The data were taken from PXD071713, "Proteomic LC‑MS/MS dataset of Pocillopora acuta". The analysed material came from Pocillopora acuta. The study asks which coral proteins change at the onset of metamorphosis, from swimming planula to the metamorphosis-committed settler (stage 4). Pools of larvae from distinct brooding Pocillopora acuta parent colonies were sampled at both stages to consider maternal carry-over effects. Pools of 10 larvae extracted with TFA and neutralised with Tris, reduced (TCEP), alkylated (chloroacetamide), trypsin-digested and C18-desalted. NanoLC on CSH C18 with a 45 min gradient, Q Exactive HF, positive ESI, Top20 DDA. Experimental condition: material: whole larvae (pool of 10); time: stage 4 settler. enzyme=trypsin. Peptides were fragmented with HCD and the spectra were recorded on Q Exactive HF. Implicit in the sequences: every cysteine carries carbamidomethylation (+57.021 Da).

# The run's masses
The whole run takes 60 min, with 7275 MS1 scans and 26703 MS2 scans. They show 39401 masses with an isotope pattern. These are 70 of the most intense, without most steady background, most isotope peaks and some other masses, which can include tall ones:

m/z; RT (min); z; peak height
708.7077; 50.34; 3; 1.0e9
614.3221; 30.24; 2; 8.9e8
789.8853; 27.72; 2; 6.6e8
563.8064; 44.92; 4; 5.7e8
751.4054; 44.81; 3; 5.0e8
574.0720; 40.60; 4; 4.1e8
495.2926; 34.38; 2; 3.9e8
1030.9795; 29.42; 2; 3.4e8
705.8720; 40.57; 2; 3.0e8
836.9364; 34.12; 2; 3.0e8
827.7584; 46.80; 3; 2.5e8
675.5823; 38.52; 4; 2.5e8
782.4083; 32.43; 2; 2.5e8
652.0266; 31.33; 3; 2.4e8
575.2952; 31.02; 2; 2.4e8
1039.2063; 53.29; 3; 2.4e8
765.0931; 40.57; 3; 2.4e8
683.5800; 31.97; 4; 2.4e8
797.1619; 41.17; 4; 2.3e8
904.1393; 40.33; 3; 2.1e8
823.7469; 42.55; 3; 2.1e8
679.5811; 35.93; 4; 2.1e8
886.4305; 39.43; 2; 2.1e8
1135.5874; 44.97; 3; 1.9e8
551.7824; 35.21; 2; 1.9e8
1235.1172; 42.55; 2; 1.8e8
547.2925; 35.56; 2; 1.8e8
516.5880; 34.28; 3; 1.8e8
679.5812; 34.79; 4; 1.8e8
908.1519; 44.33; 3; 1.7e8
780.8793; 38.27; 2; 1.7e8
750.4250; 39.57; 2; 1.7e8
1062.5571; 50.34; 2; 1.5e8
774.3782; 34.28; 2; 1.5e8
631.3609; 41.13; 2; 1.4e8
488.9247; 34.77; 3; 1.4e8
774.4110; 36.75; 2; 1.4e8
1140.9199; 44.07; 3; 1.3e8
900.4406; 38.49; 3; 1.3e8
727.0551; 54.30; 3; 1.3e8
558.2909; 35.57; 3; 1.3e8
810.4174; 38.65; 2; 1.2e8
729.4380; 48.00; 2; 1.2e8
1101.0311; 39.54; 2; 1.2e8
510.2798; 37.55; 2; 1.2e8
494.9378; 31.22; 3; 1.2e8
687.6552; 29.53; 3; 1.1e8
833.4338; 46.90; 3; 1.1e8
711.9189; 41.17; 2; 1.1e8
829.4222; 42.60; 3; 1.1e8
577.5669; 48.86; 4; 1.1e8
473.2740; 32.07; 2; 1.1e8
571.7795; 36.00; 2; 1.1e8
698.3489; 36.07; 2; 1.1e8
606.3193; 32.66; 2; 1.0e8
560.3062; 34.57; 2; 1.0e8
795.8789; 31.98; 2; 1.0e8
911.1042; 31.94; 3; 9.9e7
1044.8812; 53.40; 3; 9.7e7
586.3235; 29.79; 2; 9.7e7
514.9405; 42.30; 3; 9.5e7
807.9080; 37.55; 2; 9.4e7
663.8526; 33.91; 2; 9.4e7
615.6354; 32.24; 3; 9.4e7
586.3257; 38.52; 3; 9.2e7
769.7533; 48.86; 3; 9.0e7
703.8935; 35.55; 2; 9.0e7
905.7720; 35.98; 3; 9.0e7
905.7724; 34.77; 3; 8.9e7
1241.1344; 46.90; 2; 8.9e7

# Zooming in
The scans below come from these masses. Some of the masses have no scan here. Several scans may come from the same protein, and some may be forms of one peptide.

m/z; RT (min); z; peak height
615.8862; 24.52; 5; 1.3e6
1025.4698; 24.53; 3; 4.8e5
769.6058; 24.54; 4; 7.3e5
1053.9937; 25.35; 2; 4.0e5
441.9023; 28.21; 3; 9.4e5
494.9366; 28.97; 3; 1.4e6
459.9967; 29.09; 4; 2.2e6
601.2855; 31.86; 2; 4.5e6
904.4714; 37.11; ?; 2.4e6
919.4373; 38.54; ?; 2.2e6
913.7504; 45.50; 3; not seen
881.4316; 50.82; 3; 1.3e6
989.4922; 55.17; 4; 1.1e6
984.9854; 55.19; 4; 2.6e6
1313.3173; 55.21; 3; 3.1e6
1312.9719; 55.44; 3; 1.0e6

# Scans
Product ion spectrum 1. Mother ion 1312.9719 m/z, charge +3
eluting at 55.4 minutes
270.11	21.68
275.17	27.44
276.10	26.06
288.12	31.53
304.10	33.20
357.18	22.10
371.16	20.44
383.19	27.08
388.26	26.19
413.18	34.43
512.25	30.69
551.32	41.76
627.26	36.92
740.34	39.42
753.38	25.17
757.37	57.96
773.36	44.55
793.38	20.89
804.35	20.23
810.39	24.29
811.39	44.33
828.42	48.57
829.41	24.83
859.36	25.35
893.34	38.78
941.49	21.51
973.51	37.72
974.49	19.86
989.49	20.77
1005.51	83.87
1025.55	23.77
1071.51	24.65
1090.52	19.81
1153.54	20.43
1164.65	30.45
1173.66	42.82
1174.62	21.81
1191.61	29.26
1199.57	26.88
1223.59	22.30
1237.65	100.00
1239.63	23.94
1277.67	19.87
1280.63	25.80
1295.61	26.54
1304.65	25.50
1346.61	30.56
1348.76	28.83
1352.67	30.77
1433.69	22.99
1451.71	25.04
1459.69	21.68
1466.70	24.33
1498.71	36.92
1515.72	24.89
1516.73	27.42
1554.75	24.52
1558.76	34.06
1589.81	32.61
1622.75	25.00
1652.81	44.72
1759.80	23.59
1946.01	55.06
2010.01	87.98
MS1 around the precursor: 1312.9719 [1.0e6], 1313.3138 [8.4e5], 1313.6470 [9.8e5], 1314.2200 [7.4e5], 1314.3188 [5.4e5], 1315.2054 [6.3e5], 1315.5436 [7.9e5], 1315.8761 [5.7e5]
Best hit: ADTLENLALEEIDQSN(+0.98)SVPFIHYDPDTLMIYLAGK (weak) / ADTLENLALEEIDQ(+0.98)SNSVPFIHYDPDTLMIYLAGK (very weak)
The site of the modification is ambiguous.
Identified fragments (first sequence):
- b_3-H2O, 270.11
- y_3, 275.17
- b_3, 288.12
- int LEN, 357.18
- b_4-H2O, 383.19
- y_4, 388.26
- y_5, 551.32
- b_6-NH3, 627.26
- b_7-NH3, 740.34
- b_7, 757.37
- int PFIHYD, 773.36
- b_8-H2O, 810.39
- b_8-NH3, 811.39
- b_8, 828.42
- b_9, 941.49
- y_21++, 1191.61
- b_11, 1199.57
- b_12-NH3, 1295.61
- y_26++, 1498.71

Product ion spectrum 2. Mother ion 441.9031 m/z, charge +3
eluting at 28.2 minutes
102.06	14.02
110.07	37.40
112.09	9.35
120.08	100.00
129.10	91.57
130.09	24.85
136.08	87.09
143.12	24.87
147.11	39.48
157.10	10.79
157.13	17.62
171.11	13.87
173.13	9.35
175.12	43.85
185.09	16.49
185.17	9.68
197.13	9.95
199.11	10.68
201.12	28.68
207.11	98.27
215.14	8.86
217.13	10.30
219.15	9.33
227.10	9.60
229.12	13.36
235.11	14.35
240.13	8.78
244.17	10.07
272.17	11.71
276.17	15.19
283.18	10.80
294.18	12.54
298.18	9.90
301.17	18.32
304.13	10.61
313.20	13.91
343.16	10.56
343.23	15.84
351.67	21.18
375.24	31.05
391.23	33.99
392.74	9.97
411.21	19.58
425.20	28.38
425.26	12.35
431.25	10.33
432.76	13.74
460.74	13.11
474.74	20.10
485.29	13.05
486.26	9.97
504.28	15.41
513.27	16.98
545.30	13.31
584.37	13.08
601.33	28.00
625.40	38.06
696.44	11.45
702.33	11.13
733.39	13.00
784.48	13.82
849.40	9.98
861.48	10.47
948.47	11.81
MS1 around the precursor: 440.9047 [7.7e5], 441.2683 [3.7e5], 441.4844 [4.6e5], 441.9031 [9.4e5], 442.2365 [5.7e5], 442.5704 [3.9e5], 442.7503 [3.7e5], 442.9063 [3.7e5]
Best hit: SFVEKNDLPFK (very strong)
Identified fragments:
- imm E, 102.06
- imm F, 120.08
- y_1-H2O, 129.10
- y_1-NH3, 130.09
- y_1, 147.11
- a_2, 207.11
- b_2, 235.11
- y_2, 294.18
- y_5-H2O++, 301.17
- int NDL, 343.16
- y_3, 391.23
- y_7++, 431.25
- int FVEK, 504.28
- y_9++, 545.30
- y_5-H2O, 601.33
- y_6, 733.39
- y_7, 861.48

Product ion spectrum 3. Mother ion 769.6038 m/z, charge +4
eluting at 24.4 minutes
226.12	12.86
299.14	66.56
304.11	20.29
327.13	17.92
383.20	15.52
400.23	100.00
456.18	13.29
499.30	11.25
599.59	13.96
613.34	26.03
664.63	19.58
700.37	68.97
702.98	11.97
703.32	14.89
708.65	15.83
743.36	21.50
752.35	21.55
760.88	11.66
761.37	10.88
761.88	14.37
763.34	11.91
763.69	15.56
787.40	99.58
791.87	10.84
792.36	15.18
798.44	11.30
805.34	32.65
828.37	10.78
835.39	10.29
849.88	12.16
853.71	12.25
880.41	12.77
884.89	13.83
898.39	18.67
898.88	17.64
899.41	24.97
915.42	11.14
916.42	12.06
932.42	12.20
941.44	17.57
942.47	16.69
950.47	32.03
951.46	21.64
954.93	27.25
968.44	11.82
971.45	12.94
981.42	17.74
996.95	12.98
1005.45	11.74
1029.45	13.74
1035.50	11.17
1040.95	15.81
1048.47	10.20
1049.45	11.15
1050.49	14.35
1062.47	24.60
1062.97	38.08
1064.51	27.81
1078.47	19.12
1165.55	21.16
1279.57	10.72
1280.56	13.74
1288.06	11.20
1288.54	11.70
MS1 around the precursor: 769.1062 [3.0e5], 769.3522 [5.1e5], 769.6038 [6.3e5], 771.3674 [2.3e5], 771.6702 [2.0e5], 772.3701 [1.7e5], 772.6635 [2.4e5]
Best hit: YYELDKEHPHCHWLTNYSSNVPQR isolated at M+2 (strong)
Identified fragments:
- int PQ, 226.12
- a_2, 299.14
- b_2, 327.13
- y_3-NH3, 383.20
- y_3, 400.23
- b_3, 456.18
- y_4, 499.30
- y_5, 613.34
- y_6, 700.37
- b_16+++, 708.65
- y_7, 787.40
- b_12++, 805.34
- b_13++, 898.39
- y_22+++, 916.42
- b_7, 941.44
- y_8, 950.47
- b_14++, 954.93
- b_15-NH3++, 996.95
- b_15++, 1005.45
- a_8, 1050.49
- b_16++, 1062.47
- b_16++ isotope, 1062.97
- y_9, 1064.51
- b_8, 1078.47
- y_10, 1165.55
- b_20++, 1288.06

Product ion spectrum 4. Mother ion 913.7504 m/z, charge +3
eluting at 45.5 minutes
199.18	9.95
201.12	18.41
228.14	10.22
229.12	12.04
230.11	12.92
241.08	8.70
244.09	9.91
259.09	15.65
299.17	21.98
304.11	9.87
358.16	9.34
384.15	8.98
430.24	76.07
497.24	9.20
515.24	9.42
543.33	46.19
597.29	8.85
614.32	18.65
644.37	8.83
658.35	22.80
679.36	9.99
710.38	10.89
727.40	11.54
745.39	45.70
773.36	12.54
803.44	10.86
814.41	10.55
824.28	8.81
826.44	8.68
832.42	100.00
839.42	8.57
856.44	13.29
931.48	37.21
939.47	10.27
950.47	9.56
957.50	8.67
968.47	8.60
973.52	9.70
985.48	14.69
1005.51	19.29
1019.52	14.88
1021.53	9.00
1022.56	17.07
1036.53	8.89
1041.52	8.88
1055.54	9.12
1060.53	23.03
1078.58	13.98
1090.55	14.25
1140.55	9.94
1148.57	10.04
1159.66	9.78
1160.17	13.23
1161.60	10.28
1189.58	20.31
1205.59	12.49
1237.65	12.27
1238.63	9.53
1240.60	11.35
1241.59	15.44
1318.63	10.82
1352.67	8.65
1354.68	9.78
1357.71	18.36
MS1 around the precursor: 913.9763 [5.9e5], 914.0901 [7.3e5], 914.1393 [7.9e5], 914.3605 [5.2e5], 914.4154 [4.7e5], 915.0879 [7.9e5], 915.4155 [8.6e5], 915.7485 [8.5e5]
Best hit: NALSEVLEEYGSEEEEVSSDLPASR (very strong)
Identified fragments:
- int LS, 201.12
- int EV, 229.12
- int EE-H2O, 241.08
- int EE, 259.09
- b_3, 299.17
- int EEV, 358.16
- y_4, 430.24
- b_5-H2O, 497.24
- b_5, 515.24
- y_5, 543.33
- b_6-NH3, 597.29
- b_6, 614.32
- y_6, 658.35
- b_7-NH3, 710.38
- b_7, 727.40
- y_7, 745.39
- y_8-H2O, 814.41
- y_8, 832.42
- b_8-NH3, 839.42
- b_8, 856.44
- y_9, 931.48
- b_9-NH3, 968.47
- b_9, 985.48
- y_10, 1060.53
- y_11, 1189.58
- b_11, 1205.59
- y_12, 1318.63

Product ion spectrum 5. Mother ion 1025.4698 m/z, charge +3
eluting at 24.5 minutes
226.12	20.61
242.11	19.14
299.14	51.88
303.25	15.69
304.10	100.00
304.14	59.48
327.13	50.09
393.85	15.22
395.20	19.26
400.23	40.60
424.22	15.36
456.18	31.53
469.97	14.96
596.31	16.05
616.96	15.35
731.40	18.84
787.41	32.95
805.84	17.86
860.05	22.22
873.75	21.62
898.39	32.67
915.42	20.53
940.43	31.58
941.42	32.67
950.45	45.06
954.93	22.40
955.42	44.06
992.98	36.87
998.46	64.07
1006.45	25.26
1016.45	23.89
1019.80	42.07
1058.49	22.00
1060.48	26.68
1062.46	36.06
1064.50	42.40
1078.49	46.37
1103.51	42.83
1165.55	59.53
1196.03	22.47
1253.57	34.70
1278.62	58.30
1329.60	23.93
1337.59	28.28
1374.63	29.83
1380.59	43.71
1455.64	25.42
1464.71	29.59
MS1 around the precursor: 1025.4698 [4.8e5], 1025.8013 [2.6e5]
Best hit: YYELDKEHPHCHWLTNYSSNVPQR isolated at M+1 (strong)
Identified fragments:
- int PQ, 226.12
- a_2, 299.14
- b_2, 327.13
- int KEH, 395.20
- y_3, 400.23
- b_3, 456.18
- y_5-NH3, 596.31
- y_7, 787.41
- b_13++, 898.39
- b_7, 941.42
- y_8, 950.45
- b_14++, 954.93
- b_14++ isotope, 955.42
- y_16++, 998.46
- y_17-NH3++, 1058.49
- b_8-H2O, 1060.48
- b_16++, 1062.46
- y_9, 1064.50
- b_8, 1078.49
- y_10, 1165.55
- b_21++, 1337.59
- y_12, 1464.71

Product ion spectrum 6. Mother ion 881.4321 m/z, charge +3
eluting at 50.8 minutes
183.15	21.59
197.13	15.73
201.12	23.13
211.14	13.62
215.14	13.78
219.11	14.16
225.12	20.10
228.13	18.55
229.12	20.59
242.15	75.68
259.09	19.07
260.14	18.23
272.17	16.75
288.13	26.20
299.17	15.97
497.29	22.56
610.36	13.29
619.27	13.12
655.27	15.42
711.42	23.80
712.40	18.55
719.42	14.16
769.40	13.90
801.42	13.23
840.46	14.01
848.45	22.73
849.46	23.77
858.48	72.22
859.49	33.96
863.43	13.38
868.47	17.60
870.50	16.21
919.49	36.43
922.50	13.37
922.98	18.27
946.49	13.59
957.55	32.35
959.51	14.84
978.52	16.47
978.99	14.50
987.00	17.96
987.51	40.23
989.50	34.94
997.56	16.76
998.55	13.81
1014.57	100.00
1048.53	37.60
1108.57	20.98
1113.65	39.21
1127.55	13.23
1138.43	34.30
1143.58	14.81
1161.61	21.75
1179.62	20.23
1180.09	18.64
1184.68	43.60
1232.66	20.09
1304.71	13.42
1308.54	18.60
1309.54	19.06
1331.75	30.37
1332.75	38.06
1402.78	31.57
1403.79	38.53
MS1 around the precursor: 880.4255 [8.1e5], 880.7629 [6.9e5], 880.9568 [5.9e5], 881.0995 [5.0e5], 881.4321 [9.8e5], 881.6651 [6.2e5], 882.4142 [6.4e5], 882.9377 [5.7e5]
Best hit: IQLDDDCYDVAFAVGVFTLNHVK isolated at M+3 (very strong)
Identified fragments:
- b_2-NH3, 225.12
- int AVG, 228.13
- b_2, 242.15
- y_4, 497.29
- y_5, 610.36
- y_6, 711.42
- y_7-H2O, 840.46
- y_7, 858.48
- y_8, 957.55
- y_9-NH3, 997.56
- y_9, 1014.57
- y_10, 1113.65
- b_9, 1138.43
- y_11, 1184.68
- b_11, 1308.54
- b_11 isotope, 1309.54
- y_12, 1331.75
- y_12 isotope, 1332.75
- y_13, 1402.78
- y_13 isotope, 1403.79

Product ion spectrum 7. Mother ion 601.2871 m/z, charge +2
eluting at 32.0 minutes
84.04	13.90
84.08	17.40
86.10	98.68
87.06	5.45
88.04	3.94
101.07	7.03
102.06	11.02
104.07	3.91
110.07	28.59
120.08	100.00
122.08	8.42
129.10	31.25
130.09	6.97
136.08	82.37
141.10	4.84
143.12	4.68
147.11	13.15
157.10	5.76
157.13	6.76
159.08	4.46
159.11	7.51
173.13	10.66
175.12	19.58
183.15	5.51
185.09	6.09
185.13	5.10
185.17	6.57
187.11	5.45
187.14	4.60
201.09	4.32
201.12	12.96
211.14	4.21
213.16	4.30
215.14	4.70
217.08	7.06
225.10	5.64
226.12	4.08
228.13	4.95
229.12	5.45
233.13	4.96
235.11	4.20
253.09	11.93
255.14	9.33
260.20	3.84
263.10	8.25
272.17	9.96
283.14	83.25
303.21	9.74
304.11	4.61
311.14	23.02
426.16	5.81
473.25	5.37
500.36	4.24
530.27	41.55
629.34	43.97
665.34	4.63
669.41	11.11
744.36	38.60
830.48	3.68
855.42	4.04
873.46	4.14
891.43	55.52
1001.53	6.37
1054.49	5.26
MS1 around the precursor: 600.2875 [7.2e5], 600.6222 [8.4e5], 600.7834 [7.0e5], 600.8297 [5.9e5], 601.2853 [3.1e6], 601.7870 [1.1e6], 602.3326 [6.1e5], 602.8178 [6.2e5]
Best hit: FYFDVGSNPR (very strong)
Identified fragments:
- imm N, 87.06
- imm D, 88.04
- imm F, 120.08
- int VG-CO, 129.10
- imm Y, 136.08
- int VG, 157.10
- y_1, 175.12
- int FD-CO, 235.11
- y_2-NH3, 255.14
- int FD, 263.10
- y_2, 272.17
- a_2, 283.14
- b_2, 311.14
- int YFD, 426.16
- y_4, 473.25
- y_5, 530.27
- y_6, 629.34
- y_7, 744.36
- y_8, 891.43
- y_9, 1054.49

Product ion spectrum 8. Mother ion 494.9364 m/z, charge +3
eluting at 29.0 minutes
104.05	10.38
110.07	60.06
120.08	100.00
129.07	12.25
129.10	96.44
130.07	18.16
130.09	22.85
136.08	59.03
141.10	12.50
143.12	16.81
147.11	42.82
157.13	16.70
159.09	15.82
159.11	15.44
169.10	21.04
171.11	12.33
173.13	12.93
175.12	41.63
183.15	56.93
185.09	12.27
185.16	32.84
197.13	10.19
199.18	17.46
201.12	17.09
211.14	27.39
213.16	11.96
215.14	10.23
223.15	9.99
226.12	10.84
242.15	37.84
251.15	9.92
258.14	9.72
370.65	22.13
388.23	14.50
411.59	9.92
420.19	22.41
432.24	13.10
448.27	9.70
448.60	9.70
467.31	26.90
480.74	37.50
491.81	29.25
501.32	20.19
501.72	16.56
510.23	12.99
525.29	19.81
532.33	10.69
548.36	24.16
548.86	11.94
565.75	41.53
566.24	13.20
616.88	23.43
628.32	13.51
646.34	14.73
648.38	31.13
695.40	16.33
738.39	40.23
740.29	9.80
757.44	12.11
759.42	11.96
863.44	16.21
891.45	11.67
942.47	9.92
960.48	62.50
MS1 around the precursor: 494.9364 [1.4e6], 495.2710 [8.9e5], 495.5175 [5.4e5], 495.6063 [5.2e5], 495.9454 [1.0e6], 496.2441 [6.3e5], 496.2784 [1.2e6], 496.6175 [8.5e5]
Best hit: AGIAPLPSIDHTYK (strong)
Identified fragments:
- imm H, 110.07
- b_2, 129.07
- y_1-H2O, 129.10
- y_1-NH3, 130.09
- imm Y, 136.08
- y_1, 147.11
- b_3, 242.15
- y_8++, 480.74
- y_8-H2O, 942.47
- y_8, 960.48

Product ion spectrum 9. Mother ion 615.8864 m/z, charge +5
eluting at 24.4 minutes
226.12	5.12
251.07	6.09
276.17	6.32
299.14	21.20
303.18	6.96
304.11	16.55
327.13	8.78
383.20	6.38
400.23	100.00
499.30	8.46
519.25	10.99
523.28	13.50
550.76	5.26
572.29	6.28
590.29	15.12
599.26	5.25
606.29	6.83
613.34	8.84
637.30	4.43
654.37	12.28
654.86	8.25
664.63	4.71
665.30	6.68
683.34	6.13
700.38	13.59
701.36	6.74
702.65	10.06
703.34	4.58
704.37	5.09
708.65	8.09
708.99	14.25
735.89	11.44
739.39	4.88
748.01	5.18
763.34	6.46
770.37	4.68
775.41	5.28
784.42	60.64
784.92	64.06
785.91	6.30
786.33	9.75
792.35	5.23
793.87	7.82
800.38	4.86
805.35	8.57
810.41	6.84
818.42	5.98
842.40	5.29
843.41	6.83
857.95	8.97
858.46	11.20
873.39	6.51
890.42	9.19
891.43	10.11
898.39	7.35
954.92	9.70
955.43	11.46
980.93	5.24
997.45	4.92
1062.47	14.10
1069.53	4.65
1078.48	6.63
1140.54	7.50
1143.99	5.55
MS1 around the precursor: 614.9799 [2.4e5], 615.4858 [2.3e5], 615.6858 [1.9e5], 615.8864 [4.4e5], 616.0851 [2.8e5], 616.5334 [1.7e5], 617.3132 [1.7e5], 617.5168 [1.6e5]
Best hit: YYELDKEHPHCHWLTNYSSNVPQR isolated at M+2 (very strong)
Identified fragments:
- a_2, 299.14
- y_2, 303.18
- b_2, 327.13
- y_3-NH3, 383.20
- y_3, 400.23
- y_4, 499.30
- b_13+++, 599.26
- y_5, 613.34
- y_6-NH3, 683.34
- y_6, 700.38
- b_16+++, 708.65
- b_16+++ isotope, 708.99
- y_7-NH3, 770.37
- b_12++, 805.35
- b_13++, 898.39
- b_14++, 954.92
- b_16++, 1062.47
- b_8, 1078.48
- b_17++, 1143.99

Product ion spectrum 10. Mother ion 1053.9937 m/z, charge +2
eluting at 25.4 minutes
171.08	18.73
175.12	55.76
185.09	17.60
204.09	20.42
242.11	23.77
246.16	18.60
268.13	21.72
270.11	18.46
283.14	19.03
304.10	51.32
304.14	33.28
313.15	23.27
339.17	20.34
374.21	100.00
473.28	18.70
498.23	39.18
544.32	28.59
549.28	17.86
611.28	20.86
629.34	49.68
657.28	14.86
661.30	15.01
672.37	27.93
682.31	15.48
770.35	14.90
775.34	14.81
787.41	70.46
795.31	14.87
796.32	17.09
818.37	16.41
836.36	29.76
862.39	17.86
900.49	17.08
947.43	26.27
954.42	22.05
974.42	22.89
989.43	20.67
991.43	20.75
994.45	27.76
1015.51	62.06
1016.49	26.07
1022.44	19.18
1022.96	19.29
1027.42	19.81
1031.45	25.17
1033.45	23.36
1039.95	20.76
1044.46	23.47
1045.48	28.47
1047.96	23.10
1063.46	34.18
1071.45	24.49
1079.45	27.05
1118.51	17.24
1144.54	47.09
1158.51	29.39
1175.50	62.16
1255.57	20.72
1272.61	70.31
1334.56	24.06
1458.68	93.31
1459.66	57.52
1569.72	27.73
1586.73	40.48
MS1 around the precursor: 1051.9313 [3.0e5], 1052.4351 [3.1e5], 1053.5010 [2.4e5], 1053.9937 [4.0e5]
Best hit: LASTM(+15.99)QGEQEDIDQAVGAAR isolated at M+1 (very strong)
Identified fragments:
- y_1, 175.12
- y_2, 246.16
- y_4, 374.21
- y_5, 473.28
- y_6, 544.32
- y_7, 672.37
- y_8, 787.41
- y_9, 900.49
- y_10, 1015.51
- y_11, 1144.54
- y_12-NH3, 1255.57
- y_12, 1272.61
- y_14, 1458.68
- y_15-NH3, 1569.72
- y_15, 1586.73

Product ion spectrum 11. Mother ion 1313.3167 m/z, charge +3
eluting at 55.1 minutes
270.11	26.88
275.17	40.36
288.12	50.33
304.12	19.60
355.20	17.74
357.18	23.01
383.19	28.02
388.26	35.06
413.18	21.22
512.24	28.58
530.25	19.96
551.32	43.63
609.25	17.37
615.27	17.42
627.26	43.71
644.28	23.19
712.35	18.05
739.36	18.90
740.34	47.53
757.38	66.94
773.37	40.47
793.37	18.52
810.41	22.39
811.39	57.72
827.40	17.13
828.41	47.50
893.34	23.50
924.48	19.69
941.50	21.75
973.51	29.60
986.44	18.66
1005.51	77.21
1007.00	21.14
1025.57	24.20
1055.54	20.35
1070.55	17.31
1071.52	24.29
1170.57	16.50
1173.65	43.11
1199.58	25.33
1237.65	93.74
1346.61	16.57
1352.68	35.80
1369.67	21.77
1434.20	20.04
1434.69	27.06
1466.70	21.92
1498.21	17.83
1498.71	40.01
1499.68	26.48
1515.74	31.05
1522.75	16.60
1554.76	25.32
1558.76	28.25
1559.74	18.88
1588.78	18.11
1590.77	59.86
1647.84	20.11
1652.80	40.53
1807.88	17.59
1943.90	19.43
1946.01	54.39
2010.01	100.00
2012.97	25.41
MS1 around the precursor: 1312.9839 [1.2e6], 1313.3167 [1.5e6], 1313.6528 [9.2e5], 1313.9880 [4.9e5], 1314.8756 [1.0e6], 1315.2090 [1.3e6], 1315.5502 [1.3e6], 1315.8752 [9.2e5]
Best hit: ADTLENLALEEIDQSN(+0.98)SVPFIHYDPDTLMIYLAGK isolated at M+1 (moderate) / ADTLENLALEEIDQ(+0.98)SNSVPFIHYDPDTLMIYLAGK isolated at M+1 (very weak)
Identified fragments (first sequence):
- b_3-H2O, 270.11
- y_3, 275.17
- b_3, 288.12
- int LEN, 357.18
- b_4-H2O, 383.19
- y_4, 388.26
- b_5-H2O, 512.24
- b_5, 530.25
- y_5, 551.32
- b_6-NH3, 627.26
- b_6, 644.28
- b_7-H2O, 739.36
- b_7-NH3, 740.34
- b_7, 757.38
- int PFIHYD, 773.37
- b_8-H2O, 810.41
- b_8-NH3, 811.39
- b_8, 828.41
- b_9, 941.50
- b_10, 1070.55
- b_11, 1199.58
- y_24++, 1369.67
- y_25++, 1434.20
- y_26++, 1498.71
- y_28++, 1590.77
- b_18, 1943.90

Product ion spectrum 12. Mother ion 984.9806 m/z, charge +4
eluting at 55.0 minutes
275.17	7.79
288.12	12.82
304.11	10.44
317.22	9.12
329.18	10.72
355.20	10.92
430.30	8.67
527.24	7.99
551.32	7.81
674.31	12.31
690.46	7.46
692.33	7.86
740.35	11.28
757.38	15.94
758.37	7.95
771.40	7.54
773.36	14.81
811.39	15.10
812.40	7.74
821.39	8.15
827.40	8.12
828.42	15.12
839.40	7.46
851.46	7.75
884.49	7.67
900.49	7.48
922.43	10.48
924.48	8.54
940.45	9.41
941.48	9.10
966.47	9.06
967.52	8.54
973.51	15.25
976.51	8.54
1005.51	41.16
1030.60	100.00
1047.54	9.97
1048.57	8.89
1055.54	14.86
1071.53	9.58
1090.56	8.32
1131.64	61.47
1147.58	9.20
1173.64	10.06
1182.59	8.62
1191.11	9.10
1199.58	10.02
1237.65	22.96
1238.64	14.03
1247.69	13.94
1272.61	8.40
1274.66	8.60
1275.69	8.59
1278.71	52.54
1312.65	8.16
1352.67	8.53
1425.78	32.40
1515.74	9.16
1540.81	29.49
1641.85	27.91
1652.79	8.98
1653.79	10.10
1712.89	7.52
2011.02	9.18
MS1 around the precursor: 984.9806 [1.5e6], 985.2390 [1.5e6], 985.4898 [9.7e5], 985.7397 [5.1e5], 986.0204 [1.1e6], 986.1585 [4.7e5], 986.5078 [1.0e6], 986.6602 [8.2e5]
Best hit: ADTLENLALEEIDQSNSVPFIHYDPDTLMIYLAGK isolated at M+1 (moderate) / ADTLENLALEEIDQ(+0.98)SNSVPFIHYDPDTLMIYLAGK (very weak)
Either deamidation, or the instrument picked a heavier isotope.
Identified fragments (first sequence):
- y_3, 275.17
- b_3, 288.12
- y_5, 551.32
- b_7-NH3, 740.35
- b_7, 757.38
- b_8-NH3, 811.39
- b_8, 828.42
- b_9-NH3, 924.48
- b_9, 941.48
- y_19++, 1090.56
- y_20++, 1147.58
- y_21-NH3++, 1182.59
- y_21++, 1191.11
- b_11, 1199.58
- b_12, 1312.65

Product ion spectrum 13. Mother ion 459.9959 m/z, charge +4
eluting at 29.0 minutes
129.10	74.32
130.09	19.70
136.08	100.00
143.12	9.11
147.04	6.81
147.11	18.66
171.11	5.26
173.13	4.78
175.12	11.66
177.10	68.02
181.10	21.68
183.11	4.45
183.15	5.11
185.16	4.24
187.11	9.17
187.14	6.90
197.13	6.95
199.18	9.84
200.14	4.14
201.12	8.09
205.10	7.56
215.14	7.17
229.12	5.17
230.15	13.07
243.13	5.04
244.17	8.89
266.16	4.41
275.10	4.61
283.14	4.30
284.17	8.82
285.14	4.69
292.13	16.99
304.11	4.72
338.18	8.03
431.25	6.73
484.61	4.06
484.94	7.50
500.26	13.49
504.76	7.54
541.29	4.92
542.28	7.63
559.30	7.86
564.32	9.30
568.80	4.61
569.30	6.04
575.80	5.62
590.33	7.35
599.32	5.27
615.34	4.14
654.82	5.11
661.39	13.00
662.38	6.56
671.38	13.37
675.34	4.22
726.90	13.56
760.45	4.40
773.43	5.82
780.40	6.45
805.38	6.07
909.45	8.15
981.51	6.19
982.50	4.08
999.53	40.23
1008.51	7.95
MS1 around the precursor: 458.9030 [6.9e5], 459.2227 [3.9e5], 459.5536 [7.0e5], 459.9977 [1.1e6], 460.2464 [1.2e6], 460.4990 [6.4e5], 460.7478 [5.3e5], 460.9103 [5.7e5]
Best hit: GFYQLTKPETIQFHK (very strong)
Identified fragments:
- y_1-H2O, 129.10
- y_1-NH3, 130.09
- imm Y, 136.08
- y_1, 147.11
- a_2, 177.10
- y_4+++, 187.11
- int LT-CO, 187.14
- int LT-H2O, 197.13
- b_2, 205.10
- int LT, 215.14
- int TK, 230.15
- y_2-H2O, 266.16
- y_2, 284.17
- int FH, 285.14
- int YQ, 292.13
- y_3, 431.25
- y_8++, 500.26
- y_4-H2O, 541.29
- y_4-NH3, 542.28
- y_4, 559.30
- y_9++, 564.32
- y_11-H2O++, 662.38
- y_11++, 671.38
- y_12-NH3++, 726.90
- y_6, 773.43
- y_8-H2O, 981.51
- y_8-NH3, 982.50
- y_8, 999.53

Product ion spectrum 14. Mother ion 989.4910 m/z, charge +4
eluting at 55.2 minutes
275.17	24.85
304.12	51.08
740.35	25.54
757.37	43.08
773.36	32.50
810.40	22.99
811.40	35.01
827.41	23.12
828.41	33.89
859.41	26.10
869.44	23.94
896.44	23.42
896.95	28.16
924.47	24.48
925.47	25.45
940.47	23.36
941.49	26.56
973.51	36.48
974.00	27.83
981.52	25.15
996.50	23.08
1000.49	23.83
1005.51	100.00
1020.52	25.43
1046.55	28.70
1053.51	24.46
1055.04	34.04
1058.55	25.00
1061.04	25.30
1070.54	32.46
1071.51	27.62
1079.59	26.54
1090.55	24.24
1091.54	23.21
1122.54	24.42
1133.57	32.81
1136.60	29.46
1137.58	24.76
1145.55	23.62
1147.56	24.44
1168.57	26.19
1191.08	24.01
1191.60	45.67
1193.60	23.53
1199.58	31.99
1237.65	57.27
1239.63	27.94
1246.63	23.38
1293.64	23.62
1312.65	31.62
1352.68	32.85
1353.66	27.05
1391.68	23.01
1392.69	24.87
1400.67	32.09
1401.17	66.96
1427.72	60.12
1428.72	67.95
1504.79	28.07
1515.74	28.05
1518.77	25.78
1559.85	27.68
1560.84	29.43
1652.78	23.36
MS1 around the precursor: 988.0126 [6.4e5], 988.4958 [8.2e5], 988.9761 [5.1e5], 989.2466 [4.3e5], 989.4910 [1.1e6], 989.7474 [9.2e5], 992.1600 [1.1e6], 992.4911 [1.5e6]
Best hit: ADTLENLALEEIDQSNSVPFIHYDPDTLM(+15.99)IYLAGK isolated at M+3 (moderate)
Identified fragments:
- y_3, 275.17
- b_7-NH3, 740.35
- b_7, 757.37
- int PFIHYD, 773.36
- b_8-H2O, 810.40
- b_8-H2O isotope, 811.40
- b_8, 828.41
- b_9-NH3, 924.47
- b_9, 941.49
- y_17-H2O++, 996.50
- y_17++, 1005.51
- b_10-NH3, 1053.51
- y_18++, 1055.04
- b_10, 1070.54
- b_11, 1199.58
- y_11, 1237.65
- b_12, 1312.65
- y_12, 1352.68
- y_13, 1515.74
- y_14, 1652.78

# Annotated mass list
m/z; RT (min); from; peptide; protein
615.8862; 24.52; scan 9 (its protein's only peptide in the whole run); YYELDKEHPHCHWLTNYSSNVPQR isolated at M+2; Coronin (A0A3M6T8J8) (rests on one peptide)
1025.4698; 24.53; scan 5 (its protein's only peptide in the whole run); YYELDKEHPHCHWLTNYSSNVPQR isolated at M+1; Coronin (A0A3M6T8J8) (rests on one peptide)
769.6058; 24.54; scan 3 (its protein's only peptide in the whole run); YYELDKEHPHCHWLTNYSSNVPQR isolated at M+2; Coronin (A0A3M6T8J8) (rests on one peptide)
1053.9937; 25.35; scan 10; LASTM(+15.99)QGEQEDIDQAVGAAR isolated at M+1; Aldehyde dehydrogenase domain-containing protein (A0A3M6TIC1)
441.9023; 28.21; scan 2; SFVEKNDLPFK; VWFA domain-containing protein (A0A3M6ULB2)
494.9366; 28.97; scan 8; AGIAPLPSIDHTYK; Aldehyde dehydrogenase domain-containing protein (A0A3M6TIC1)
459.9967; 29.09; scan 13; GFYQLTKPETIQFHK; VWFA domain-containing protein (A0A3M6ULB2)
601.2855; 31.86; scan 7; FYFDVGSNPR; Transcriptional activator protein Pur-alpha (A0A3M6TA19)
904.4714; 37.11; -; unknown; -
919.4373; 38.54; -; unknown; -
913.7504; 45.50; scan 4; NALSEVLEEYGSEEEEVSSDLPASR; Transcriptional activator protein Pur-alpha (A0A3M6TA19)
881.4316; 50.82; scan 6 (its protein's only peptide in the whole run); IQLDDDCYDVAFAVGVFTLNHVK isolated at M+3; Methyltransferase type 11 domain-containing protein (A0A3M6V0F3) (rests on one peptide)
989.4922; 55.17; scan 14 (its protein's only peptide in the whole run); ADTLENLALEEIDQSNSVPFIHYDPDTLM(+15.99)IYLAGK isolated at M+3 (uncertain); Coronin (A0A3M6T8J8), if the peptide is right (rests on one peptide)
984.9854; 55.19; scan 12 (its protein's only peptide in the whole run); ADTLENLALEEIDQSNSVPFIHYDPDTLMIYLAGK isolated at M+1 (uncertain); Coronin (A0A3M6T8J8) (rests on one peptide)
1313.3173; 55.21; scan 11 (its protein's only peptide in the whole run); ADTLENLALEEIDQSN(+0.98)SVPFIHYDPDTLMIYLAGK isolated at M+1 (uncertain); Coronin (A0A3M6T8J8) (rests on one peptide)
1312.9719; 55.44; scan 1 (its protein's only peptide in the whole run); ADTLENLALEEIDQSN(+0.98)SVPFIHYDPDTLMIYLAGK (only a guess); Coronin (A0A3M6T8J8), if the peptide is right (rests on one peptide)

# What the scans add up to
- Scans 2 and 13: 2 peptides of VWFA domain-containing protein (pdam_00013171, A0A3M6ULB2, Pocillopora damicornis). These scans cover residues 49-63 and 467-477 of its 560 residues.
- Scans 3, 5, 9, 11 and 12: 2 peptides of Coronin (pdam_00006597, A0A3M6T8J8, Pocillopora damicornis). These scans cover residues 252-286 and 293-316 of its 459 residues. Scans 1 and 14 may belong here too.
- Scans 4 and 7: 2 peptides of Transcriptional activator protein Pur-alpha (pdam_00014756, A0A3M6TA19, Pocillopora damicornis). These scans cover residues 173-197 and 206-215 of its 266 residues.
- Scans 8 and 10: 2 peptides of Aldehyde dehydrogenase domain-containing protein (pdam_00003269, A0A3M6TIC1, Pocillopora damicornis). These scans cover residues 86-105 and 555-568 of its 847 residues.